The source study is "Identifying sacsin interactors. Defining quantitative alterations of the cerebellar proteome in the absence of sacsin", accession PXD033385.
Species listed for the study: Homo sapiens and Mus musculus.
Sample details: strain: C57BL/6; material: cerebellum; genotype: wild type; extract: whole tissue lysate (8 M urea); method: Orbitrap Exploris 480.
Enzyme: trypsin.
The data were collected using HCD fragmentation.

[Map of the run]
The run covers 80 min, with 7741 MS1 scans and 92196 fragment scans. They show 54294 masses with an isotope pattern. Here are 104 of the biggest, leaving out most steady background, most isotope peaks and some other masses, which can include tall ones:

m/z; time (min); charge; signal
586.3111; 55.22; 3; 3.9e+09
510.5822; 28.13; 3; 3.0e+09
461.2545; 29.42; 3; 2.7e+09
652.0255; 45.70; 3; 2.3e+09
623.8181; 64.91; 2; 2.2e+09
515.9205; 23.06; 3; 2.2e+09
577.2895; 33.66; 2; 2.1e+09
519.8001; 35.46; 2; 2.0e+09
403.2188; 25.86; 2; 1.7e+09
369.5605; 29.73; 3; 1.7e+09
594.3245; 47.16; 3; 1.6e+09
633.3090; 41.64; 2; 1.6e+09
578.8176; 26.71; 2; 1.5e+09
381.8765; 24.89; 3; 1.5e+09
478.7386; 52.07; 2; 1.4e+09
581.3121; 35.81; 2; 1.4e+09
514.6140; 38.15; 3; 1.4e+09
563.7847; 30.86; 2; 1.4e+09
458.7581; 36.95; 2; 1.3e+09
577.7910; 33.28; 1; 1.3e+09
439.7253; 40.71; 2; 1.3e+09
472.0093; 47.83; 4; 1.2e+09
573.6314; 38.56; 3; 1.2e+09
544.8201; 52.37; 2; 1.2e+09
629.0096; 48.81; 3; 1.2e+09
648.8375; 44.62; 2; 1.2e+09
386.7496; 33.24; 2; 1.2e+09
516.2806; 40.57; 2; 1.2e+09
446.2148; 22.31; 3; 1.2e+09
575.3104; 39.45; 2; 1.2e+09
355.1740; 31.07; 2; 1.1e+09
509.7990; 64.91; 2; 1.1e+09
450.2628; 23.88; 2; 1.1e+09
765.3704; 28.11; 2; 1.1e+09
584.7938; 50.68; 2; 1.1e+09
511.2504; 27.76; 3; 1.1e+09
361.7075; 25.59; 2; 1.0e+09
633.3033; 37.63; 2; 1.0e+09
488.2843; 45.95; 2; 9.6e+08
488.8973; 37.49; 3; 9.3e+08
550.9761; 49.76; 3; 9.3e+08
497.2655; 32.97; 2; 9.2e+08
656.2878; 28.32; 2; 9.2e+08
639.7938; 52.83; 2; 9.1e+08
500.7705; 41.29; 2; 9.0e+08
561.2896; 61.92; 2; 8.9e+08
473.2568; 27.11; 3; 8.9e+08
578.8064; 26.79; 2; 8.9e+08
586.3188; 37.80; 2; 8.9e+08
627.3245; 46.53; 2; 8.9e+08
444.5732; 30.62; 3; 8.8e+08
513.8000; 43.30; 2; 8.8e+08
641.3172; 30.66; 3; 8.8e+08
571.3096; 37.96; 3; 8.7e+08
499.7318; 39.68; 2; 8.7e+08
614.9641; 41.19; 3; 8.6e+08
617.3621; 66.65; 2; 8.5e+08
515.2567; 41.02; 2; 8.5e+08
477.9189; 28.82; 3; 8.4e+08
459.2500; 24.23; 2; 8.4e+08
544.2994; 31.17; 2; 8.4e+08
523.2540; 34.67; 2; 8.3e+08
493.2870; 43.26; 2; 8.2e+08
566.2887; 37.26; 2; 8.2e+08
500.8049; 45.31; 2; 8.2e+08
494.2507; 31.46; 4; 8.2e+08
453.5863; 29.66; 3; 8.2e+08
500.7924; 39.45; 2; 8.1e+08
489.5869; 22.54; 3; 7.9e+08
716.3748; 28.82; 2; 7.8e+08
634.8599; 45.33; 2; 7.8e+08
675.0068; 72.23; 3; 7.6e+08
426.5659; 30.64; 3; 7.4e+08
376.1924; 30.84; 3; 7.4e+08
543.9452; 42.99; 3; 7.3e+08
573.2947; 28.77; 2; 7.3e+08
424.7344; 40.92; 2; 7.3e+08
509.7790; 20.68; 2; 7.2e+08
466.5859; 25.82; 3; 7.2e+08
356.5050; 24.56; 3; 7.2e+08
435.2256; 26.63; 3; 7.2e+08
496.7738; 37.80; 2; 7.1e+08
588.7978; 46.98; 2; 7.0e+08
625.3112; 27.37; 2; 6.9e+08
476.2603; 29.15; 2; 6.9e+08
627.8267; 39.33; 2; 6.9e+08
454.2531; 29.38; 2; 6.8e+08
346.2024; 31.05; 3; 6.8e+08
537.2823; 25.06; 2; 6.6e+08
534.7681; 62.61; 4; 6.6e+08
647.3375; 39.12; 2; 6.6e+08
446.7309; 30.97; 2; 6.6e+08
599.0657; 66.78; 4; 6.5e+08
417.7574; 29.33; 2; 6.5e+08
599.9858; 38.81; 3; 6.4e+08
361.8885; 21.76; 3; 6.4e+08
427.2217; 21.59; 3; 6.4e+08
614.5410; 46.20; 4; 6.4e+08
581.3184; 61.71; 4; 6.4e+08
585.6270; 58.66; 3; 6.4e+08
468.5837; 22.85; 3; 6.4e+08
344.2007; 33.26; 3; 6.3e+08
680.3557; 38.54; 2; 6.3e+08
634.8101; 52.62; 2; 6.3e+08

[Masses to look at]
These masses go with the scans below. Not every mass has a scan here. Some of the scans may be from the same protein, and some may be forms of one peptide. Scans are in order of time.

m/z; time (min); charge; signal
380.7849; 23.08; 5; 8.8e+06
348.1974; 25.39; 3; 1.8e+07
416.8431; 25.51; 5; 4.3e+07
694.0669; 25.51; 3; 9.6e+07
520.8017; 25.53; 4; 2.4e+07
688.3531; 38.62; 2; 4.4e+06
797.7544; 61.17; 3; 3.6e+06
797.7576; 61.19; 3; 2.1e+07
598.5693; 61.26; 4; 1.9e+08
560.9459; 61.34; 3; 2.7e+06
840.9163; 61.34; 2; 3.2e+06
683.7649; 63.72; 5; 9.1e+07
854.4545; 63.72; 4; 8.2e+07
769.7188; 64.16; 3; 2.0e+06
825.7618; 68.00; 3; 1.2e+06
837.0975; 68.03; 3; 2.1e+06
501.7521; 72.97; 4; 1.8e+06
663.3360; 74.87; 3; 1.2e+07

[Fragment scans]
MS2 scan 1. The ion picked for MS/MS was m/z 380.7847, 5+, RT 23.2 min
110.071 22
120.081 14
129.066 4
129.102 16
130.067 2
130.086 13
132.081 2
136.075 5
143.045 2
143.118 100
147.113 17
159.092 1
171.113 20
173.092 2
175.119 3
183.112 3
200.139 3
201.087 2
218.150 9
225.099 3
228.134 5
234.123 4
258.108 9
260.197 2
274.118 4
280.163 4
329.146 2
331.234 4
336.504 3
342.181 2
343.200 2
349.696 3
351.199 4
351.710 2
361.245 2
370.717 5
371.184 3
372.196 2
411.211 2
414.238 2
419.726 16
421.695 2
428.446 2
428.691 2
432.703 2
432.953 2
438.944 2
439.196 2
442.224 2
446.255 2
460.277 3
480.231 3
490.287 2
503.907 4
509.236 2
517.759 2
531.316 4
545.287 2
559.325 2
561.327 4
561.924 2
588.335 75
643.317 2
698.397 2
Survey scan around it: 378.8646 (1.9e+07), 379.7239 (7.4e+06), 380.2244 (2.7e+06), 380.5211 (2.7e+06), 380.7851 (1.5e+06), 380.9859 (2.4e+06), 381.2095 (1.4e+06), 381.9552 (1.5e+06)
Proposed sequence: LNFSH[Oxidation]GTHEYHAETIK (0.55); LNFSHGTH[Oxidation]EYHAETIK (0.15); another sequence or form (0.30)
The fragments leave the site open.
Identified fragments, assuming the first: 110.071 is Imm-H; 120.081 is Imm-F; 129.102 is y1-H2O; 130.086 is y1-NH3; 136.075 is Imm-Y; 147.113 is y1; 200.139 is a2; 228.134 is b2; 260.197 is y2; 349.696 is y6++; 361.245 is y3; 439.196 is int HAET; 480.231 is y12+++; 490.287 is y4; 509.236 is y13+++; 561.327 is y5; 643.317 is y11++; 698.397 is y6

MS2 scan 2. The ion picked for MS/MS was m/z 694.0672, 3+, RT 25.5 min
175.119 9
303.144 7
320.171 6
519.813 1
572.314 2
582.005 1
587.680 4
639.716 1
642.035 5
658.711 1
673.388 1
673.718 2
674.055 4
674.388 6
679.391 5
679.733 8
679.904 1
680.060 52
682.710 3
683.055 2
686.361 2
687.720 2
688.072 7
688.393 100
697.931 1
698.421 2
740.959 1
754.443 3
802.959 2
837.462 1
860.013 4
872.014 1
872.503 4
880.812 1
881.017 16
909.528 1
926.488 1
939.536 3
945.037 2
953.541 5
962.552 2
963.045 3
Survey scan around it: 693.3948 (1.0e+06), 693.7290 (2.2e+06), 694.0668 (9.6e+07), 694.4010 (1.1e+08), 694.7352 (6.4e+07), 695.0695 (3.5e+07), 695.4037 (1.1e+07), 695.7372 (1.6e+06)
Proposed sequence: YRPRAPIIAVTRNPQTAR (0.90)
Identified fragments: 175.119 is y1; 303.144 is b2-NH3; 320.171 is b2; 519.813 is b9++; 572.314 is y5; 587.680 is y16+++; 639.716 is y17+++; 686.361 is y6; 688.393 is precursor-NH3+++; 754.443 is y14++; 872.014 is y16-H2O++; 872.503 is y16-NH3++; 881.017 is y16++; 953.541 is b17++

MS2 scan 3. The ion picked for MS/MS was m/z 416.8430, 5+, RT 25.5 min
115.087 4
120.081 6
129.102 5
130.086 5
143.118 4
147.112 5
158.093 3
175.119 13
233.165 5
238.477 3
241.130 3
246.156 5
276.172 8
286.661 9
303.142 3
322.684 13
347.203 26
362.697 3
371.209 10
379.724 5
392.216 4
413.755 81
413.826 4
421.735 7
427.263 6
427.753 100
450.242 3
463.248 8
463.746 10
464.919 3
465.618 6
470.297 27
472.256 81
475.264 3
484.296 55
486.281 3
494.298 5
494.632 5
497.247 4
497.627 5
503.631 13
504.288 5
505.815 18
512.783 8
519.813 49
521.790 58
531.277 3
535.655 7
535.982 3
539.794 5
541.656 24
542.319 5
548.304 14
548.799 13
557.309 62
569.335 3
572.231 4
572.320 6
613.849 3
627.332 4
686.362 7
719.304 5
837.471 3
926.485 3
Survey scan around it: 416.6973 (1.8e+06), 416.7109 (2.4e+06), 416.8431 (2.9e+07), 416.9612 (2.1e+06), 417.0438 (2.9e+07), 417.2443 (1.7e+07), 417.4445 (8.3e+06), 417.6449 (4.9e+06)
Same neutral mass as scan 2, at another charge and at about the same time. Shared peaks include scan 2's b9++, y1 and y6.
Proposed sequence: YRPRAPIIAVTRNPQTAR (0.99)
Identified fragments: 158.093 is y1-NH3; 175.119 is y1; 246.156 is y2; 286.661 is y5++; 303.142 is b2-NH3; 322.684 is b5++; 347.203 is y3; 362.697 is b6-NH3++; 371.209 is b6++; 421.735 is y7++; 427.753 is b7++; 463.248 is y8-H2O++; 463.746 is y8-NH3++; 465.618 is b12+++; 472.256 is y8++; 475.264 is y4; 484.296 is b8++; 503.631 is b13+++; 512.783 is y9-H2O++; 519.813 is b9++; 521.790 is y9++; 535.982 is b14+++; 548.304 is y10-H2O++; 548.799 is y10-NH3++; 557.309 is y10++; 613.849 is y11++; 627.332 is b5-NH3; 686.362 is y6; 837.471 is b7-NH3; 926.485 is y8-NH3

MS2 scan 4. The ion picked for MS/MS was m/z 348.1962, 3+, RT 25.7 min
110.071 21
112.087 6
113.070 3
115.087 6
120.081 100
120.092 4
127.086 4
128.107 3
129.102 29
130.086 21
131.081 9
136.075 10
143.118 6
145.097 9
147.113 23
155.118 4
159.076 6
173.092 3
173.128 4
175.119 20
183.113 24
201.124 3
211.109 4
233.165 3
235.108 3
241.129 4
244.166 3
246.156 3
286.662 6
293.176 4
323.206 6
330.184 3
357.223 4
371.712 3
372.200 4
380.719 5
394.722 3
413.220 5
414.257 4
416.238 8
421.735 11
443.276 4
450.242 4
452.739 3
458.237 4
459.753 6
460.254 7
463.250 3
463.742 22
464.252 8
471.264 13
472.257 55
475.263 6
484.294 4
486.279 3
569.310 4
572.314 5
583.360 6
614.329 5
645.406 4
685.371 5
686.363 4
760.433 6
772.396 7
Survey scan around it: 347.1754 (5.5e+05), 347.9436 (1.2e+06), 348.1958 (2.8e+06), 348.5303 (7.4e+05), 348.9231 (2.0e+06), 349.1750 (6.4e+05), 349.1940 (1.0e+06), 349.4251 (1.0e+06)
Against scan 3, this peptide measures about 1037.61 Da lighter. Shared peaks include that scan's y1, y2, y4, y5++, y6, y7++ and y8++.
Proposed sequence: VTRNPQTAR (0.99)
Identified fragments: 112.087 is Imm-R-NH3; 173.128 is a2; 175.119 is y1; 183.113 is b2-H2O; 201.124 is b2; 246.156 is y2; 286.662 is y5++; 357.223 is b3; 372.200 is int TRN; 413.220 is y7-NH3++; 421.735 is y7++; 443.276 is a4; 458.237 is y4-NH3; 463.250 is y8-H2O++; 463.742 is y8-NH3++; 471.264 is b4; 472.257 is y8++; 475.263 is y4; 572.314 is y5; 686.363 is y6

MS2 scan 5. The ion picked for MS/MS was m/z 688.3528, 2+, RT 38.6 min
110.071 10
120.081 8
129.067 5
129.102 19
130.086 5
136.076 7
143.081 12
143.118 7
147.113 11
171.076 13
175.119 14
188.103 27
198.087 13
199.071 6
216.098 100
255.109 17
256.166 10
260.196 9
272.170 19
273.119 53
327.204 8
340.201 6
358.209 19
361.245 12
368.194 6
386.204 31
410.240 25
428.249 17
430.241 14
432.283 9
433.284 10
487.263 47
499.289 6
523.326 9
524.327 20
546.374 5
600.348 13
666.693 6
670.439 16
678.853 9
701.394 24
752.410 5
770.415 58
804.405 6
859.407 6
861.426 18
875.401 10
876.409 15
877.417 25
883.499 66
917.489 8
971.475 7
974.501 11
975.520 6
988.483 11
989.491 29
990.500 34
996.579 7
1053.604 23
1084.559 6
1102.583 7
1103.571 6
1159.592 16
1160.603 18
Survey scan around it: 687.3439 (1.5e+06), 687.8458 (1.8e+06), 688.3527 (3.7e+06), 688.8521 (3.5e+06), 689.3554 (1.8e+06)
Proposed sequence: unassigned

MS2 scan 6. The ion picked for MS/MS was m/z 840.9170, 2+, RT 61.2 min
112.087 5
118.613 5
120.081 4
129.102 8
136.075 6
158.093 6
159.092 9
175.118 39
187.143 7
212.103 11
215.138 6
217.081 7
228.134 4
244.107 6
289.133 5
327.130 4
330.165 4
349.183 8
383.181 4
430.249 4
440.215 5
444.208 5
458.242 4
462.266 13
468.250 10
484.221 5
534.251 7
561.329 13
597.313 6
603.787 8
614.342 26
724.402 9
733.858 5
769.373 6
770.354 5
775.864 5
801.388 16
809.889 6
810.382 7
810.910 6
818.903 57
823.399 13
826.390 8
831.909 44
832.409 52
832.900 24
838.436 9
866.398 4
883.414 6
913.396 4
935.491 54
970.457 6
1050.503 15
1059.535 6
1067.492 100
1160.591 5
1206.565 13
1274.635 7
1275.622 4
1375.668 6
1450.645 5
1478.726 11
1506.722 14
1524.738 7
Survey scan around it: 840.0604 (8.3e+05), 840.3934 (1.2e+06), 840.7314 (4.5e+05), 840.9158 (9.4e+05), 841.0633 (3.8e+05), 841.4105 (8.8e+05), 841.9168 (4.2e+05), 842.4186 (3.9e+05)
Proposed sequence: LTGWRPGSGFTNTMR (0.99)
Identified fragments: 112.087 is Imm-R-NH3; 120.081 is Imm-F; 158.093 is y1-NH3; 159.092 is Imm-W; 175.118 is y1; 187.143 is a2; 215.138 is b2; 244.107 is int GW; 289.133 is y2-NH3; 430.249 is a4; 458.242 is b4; 534.251 is y10++; 597.313 is b5-NH3; 603.787 is y11-NH3++; 614.342 is b5; 733.858 is y13++; 769.373 is y6; 775.864 is y14-NH3++; 826.390 is y7; 831.909 is precursor-H2O++; 832.409 is precursor-NH3++; 838.436 is b8-NH3; 970.457 is y9; 1059.535 is b10; 1067.492 is y10; 1160.591 is b11; 1206.565 is y11-NH3; 1274.635 is b12; 1375.668 is b13; 1478.726 is a14; 1506.722 is b14

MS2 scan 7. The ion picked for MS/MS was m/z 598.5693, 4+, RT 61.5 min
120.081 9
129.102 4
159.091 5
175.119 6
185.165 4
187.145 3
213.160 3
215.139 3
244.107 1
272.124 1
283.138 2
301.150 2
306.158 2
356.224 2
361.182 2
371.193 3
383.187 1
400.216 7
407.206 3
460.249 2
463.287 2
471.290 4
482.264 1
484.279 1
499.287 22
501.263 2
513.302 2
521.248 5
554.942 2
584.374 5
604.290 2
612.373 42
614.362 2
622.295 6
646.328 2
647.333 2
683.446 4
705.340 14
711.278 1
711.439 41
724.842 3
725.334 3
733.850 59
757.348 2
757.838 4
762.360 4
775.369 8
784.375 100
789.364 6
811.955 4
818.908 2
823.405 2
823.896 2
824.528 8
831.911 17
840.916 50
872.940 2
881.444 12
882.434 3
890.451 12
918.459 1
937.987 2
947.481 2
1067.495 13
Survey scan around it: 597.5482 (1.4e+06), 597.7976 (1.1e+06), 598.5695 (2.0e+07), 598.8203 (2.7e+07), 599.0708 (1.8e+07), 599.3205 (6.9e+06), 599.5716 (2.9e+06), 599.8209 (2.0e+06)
Compared with scan 6, the neutral mass is about 710.43 Da heavier. Recurring here: that scan's y1, y10 and y13++.
Proposed sequence: KGDVVIVLTGWRPGSGFTNTMR (0.99)
Identified fragments: 120.081 is Imm-F; 159.091 is Imm-W; 175.119 is y1; 185.165 is int VI-CO; 187.145 is int LT-CO; 213.160 is int VI; 215.139 is int LT; 244.107 is int GW; 272.124 is int GDV; 283.138 is b3-H2O; 301.150 is b3; 306.158 is y2; 356.224 is b7++; 371.193 is int GDVV; 383.187 is b4-NH3; 400.216 is b4; 407.206 is y3; 463.287 is b9++; 471.290 is a5; 482.264 is b5-NH3; 499.287 is b5; 521.248 is y4; 584.374 is a6; 604.290 is y5-H2O; 612.373 is b6; 622.295 is y5; 683.446 is a7; 705.340 is y12++; 711.439 is b7; 724.842 is y13-H2O++; 725.334 is y13-NH3++; 733.850 is y13++; 775.369 is y14-H2O++; 784.375 is y14++; 811.955 is b16++; 824.528 is b8; 831.911 is y15-H2O++; 840.916 is y15++; 881.444 is y16-H2O++; 890.451 is y16++; 937.987 is y17-H2O++; 1067.495 is y10

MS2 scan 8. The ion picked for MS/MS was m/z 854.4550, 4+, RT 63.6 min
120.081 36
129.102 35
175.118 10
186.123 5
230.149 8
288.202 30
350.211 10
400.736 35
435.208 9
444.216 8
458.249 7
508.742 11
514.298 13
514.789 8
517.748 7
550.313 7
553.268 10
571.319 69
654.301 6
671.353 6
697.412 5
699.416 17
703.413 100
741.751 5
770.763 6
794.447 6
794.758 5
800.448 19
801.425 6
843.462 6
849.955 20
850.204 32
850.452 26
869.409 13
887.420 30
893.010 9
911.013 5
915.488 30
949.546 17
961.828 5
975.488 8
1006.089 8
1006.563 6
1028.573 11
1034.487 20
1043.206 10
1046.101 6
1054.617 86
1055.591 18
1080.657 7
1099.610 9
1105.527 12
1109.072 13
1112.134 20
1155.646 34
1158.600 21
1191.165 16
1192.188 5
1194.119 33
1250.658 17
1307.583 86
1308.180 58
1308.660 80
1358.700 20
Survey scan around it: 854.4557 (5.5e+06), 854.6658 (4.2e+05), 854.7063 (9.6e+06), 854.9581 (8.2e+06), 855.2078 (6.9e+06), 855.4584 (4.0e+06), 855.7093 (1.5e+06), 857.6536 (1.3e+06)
Proposed sequence: NVREATESFASDPILYRPVAVALDTKGPEIR (0.99)
Identified fragments: 120.081 is Imm-F; 175.118 is y1; 186.123 is a2; 230.149 is int TK; 288.202 is y2; 350.211 is y6++; 400.736 is y7++; 435.208 is b8-H2O++; 444.216 is b8++; 458.249 is y8++; 508.742 is b9-H2O++; 514.298 is y4; 514.789 is y9++; 517.748 is b9++; 550.313 is y10++; 553.268 is b10++; 571.319 is y5; 654.301 is b12++; 671.353 is b6; 699.416 is y6; 703.413 is y19+++; 741.751 is y20+++; 770.763 is y21+++; 794.447 is y22+++; 843.462 is y23+++; 849.955 is precursor-H2O++++; 850.204 is precursor-NH3++++; 850.452 is precursor-NH3++++ M+1; 869.409 is b8-H2O; 887.420 is b8; 893.010 is y16++; 915.488 is y8; 949.546 is y17++; 975.488 is b17++; 1006.089 is y18++; 1028.573 is y9; 1034.487 is b9; 1043.206 is b29+++; 1046.101 is y19-NH3++; 1054.617 is y19++; 1099.610 is y10; 1105.527 is b10; 1109.072 is b20++; 1112.134 is y20++; 1155.646 is y21++; 1158.600 is b21++; 1191.165 is y22++; 1194.119 is b22++; 1250.658 is b23++; 1307.583 is b12; 1308.180 is b24++; 1358.700 is b25++

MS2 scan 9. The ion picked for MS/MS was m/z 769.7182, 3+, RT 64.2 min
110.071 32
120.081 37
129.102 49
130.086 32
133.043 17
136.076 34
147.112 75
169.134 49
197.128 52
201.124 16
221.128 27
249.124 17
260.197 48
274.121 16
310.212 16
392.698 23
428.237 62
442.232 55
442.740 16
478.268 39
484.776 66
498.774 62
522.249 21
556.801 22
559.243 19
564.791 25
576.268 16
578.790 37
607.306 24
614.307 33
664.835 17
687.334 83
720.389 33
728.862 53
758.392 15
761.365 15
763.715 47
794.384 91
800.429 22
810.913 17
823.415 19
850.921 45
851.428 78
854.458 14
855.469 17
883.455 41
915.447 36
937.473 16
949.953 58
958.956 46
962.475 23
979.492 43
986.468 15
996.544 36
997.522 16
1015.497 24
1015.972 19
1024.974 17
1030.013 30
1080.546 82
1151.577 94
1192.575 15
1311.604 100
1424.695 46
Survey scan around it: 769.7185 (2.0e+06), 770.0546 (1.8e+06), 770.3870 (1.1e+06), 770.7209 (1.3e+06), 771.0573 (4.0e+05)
Proposed sequence: C[Carbamidomethyl]NRAGKPVIC[Carbamidomethyl]ATQMLESMIK (0.99)
Identified fragments: 129.102 is y1-H2O; 130.086 is y1-NH3; 133.043 is a1; 147.112 is y1; 169.134 is int PV-CO; 197.128 is int PV; 260.197 is y2; 274.121 is int IC[Carbamidomethyl]; 310.212 is int PVI; 392.698 is b7++; 442.232 is b8++; 478.268 is y4; 498.774 is b9++; 559.243 is b5; 578.790 is b10++; 607.306 is y5; 614.307 is b11++; 664.835 is b12++; 687.334 is b6; 720.389 is y6; 728.862 is b13++; 763.715 is precursor-H2O+++; 794.384 is b14++; 810.913 is y14++; 850.921 is b15++; 851.428 is y7; 883.455 is b8; 915.447 is b16++; 949.953 is b17-H2O++; 958.956 is b17++; 962.475 is y8-NH3; 979.492 is y8; 996.544 is b9; 1015.972 is b18-NH3++; 1080.546 is y9; 1151.577 is y10; 1311.604 is y11; 1424.695 is y12

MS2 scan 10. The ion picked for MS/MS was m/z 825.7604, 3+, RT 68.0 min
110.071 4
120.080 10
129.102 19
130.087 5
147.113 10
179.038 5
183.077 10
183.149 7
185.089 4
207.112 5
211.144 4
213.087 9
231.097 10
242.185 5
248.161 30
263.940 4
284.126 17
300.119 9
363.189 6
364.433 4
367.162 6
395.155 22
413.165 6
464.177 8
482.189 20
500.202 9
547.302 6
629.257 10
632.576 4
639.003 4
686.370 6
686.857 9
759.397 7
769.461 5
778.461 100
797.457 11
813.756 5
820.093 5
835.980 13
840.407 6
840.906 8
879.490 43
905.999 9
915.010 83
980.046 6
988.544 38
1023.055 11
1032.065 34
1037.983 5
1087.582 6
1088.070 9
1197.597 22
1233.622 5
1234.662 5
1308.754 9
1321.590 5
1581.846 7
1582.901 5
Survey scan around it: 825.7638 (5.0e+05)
Proposed sequence: [Glu->pyro-Glu]-EATESFASDPILYRPVAVALDTK (0.55); another sequence or form (0.45)
Identified fragments: 120.080 is Imm-F; 129.102 is y1-H2O; 130.087 is y1-NH3; 147.113 is y1; 183.077 is b2; 183.149 is int PI-CO; 211.144 is int PI; 213.087 is int DP; 231.097 is int TE; 248.161 is y2; 284.126 is b3; 300.119 is int SDP; 363.189 is y3; 395.155 is b4-H2O; 413.165 is b4; 482.189 is b5-H2O; 500.202 is b5; 547.302 is y5; 629.257 is b6-H2O; 769.461 is y14-H2O++; 778.461 is y14++; 820.093 is precursor-NH3+++; 835.980 is y15++; 879.490 is y16++; 905.999 is y17-H2O++; 915.010 is y17++; 980.046 is y18-NH3++; 988.544 is y18++; 1023.055 is y19-H2O++; 1032.065 is y19++; 1087.582 is y20-H2O++; 1088.070 is y20-NH3++

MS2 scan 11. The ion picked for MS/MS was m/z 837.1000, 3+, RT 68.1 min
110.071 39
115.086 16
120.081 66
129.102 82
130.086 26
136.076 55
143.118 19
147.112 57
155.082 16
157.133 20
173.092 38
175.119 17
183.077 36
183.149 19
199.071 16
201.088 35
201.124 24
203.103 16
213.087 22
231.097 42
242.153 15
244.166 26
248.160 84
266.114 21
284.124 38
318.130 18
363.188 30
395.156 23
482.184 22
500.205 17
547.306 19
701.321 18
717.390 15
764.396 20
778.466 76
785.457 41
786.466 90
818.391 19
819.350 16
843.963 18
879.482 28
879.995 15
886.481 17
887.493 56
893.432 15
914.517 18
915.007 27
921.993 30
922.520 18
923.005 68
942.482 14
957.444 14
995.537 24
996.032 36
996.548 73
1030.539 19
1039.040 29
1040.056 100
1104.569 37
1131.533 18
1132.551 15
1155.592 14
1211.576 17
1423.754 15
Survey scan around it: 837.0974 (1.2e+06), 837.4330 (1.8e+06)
Proposed sequence: EATESFASDPILYRP[Oxidation]VAVALDTK (0.35); EATESFASDP[Oxidation]ILYRPVAVALDTK (0.35); another sequence or form (0.30)
The fragments leave the site open.
Identified fragments, assuming the first: 120.081 is Imm-F; 129.102 is y1-H2O; 130.086 is y1-NH3; 136.076 is Imm-Y; 147.112 is y1; 173.092 is a2; 183.077 is b2-H2O; 201.088 is b2; 203.103 is int TE-CO; 213.087 is int DP; 231.097 is int TE; 248.160 is y2; 284.124 is b3-H2O; 318.130 is int TES; 363.188 is y3; 500.205 is b5-H2O; 547.306 is y5; 786.466 is y14++; 843.963 is y15++; 887.493 is y16++; 923.005 is y17++; 996.548 is y18++; 1040.056 is y19++; 1104.569 is y20++

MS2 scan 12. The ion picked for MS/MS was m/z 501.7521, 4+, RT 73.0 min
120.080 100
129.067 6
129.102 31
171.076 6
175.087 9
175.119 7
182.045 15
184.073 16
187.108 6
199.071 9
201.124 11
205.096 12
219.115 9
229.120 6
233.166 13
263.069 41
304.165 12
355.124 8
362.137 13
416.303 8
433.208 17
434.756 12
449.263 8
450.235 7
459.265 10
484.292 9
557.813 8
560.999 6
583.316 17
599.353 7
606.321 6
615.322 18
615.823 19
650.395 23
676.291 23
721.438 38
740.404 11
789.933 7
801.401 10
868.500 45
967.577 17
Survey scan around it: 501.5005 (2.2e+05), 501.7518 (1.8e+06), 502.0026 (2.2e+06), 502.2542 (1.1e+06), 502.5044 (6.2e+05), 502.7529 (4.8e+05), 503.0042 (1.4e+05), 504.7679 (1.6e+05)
Proposed sequence: FGVEQDVDM[Oxidation]VFASFIRK (0.99)
Identified fragments: 120.080 is Imm-F; 129.102 is y1-H2O; 201.124 is int VE-CO; 205.096 is b2; 229.120 is int VE; 263.069 is int DM[Oxidation]; 304.165 is b3; 362.137 is int VDM[Oxidation]; 416.303 is y3; 433.208 is b4; 434.756 is y7++; 484.292 is y8++; 557.813 is y9++; 606.321 is y10-H2O++; 615.322 is y10++; 615.823 is y10++ M+1; 650.395 is y5; 676.291 is b6; 721.438 is y6; 868.500 is y7; 967.577 is y8

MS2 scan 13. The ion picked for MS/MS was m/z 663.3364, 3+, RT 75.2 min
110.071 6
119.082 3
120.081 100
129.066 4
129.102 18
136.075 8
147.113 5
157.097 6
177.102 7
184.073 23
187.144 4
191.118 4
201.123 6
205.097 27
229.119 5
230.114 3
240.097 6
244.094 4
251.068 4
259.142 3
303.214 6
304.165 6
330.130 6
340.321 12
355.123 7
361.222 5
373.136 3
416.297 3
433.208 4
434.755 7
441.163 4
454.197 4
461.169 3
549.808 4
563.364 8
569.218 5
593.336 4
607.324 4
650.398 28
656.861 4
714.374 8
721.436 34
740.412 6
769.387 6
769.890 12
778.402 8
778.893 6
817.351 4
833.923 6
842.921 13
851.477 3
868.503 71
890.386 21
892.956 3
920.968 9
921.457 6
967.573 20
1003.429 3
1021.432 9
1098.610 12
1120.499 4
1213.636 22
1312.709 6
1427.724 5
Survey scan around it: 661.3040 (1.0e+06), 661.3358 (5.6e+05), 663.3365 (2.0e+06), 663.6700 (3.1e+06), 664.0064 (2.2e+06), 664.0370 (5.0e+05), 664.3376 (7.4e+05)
Relative to scan 12, this peptide measures about 15.99 Da lighter. The peaks in common include that scan's b3, b4, y3, y5, y6, y7, y7++ and y8. Moved by the same mass, divided by the ion's charge: that scan's y9++ to 549.808, y10++ to 607.324.
Proposed sequence: FGVEQDVDMVFASFIRK (0.99)
Identified fragments: 120.081 is Imm-F; 129.102 is y1-H2O; 147.113 is y1; 157.097 is int GV; 177.102 is a2; 201.123 is int VE-CO; 205.097 is b2; 229.119 is int VE; 244.094 is int QD; 303.214 is y2; 304.165 is b3; 330.130 is int DVD; 355.123 is int EQD-H2O; 361.222 is y6++; 373.136 is int EQD; 416.297 is y3; 433.208 is b4; 434.755 is y7++; 461.169 is int DVDM; 549.808 is y9++; 563.364 is y4; 607.324 is y10++; 650.398 is y5; 656.861 is y11++; 714.374 is y12++; 721.436 is y6; 769.890 is y13-NH3++; 778.402 is y13++; 833.923 is y14-H2O++; 842.921 is y14++; 851.477 is y7-NH3; 868.503 is y7; 890.386 is b8; 920.968 is y16++; 967.573 is y8; 1021.432 is b9; 1098.610 is y9; 1120.499 is b10; 1213.636 is y10; 1312.709 is y11; 1427.724 is y12

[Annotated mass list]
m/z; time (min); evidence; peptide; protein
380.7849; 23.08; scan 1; LNFSH[Oxidation]GTHEYHAETIK (uncertain); Pkm, if the peptide is right
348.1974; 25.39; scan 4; VTRNPQTAR; Pkm
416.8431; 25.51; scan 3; YRPRAPIIAVTRNPQTAR; Pkm
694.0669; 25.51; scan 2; YRPRAPIIAVTRNPQTAR; Pkm
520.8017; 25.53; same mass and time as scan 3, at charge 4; YRPRAPIIAVTRNPQTAR; Pkm
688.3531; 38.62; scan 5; unassigned; -
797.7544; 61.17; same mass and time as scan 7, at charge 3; KGDVVIVLTGWRPGSGFTNTMR; Pkm
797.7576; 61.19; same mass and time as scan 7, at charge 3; KGDVVIVLTGWRPGSGFTNTMR; Pkm
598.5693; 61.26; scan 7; KGDVVIVLTGWRPGSGFTNTMR; Pkm
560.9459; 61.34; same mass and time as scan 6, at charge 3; LTGWRPGSGFTNTMR; Pkm
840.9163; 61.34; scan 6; LTGWRPGSGFTNTMR; Pkm
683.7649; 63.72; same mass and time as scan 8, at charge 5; NVREATESFASDPILYRPVAVALDTKGPEIR; Pkm
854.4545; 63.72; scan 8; NVREATESFASDPILYRPVAVALDTKGPEIR; Pkm
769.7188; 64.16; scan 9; C[Carbamidomethyl]NRAGKPVIC[Carbamidomethyl]ATQMLESMIK; Pkm
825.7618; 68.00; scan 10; [Glu->pyro-Glu]-EATESFASDPILYRPVAVALDTK (uncertain); Pkm, if the peptide is right
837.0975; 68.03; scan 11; EATESFASDPILYRP[Oxidation]VAVALDTK (only a guess); Pkm, if the peptide is right
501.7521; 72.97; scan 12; FGVEQDVDM[Oxidation]VFASFIRK; Pkm
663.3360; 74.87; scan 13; FGVEQDVDMVFASFIRK; Pkm

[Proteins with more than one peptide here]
- Scans 2, 3, 4, 6, 7, 8, 9, 12 and 13: 7 peptides of Pyruvate kinase PKM (Pkm, P52480). These scans cover residues 90-120, 231-247, 317-336, 444-461 and 505-526 of its 531 residues. Scans 1, 10 and 11 may belong here too.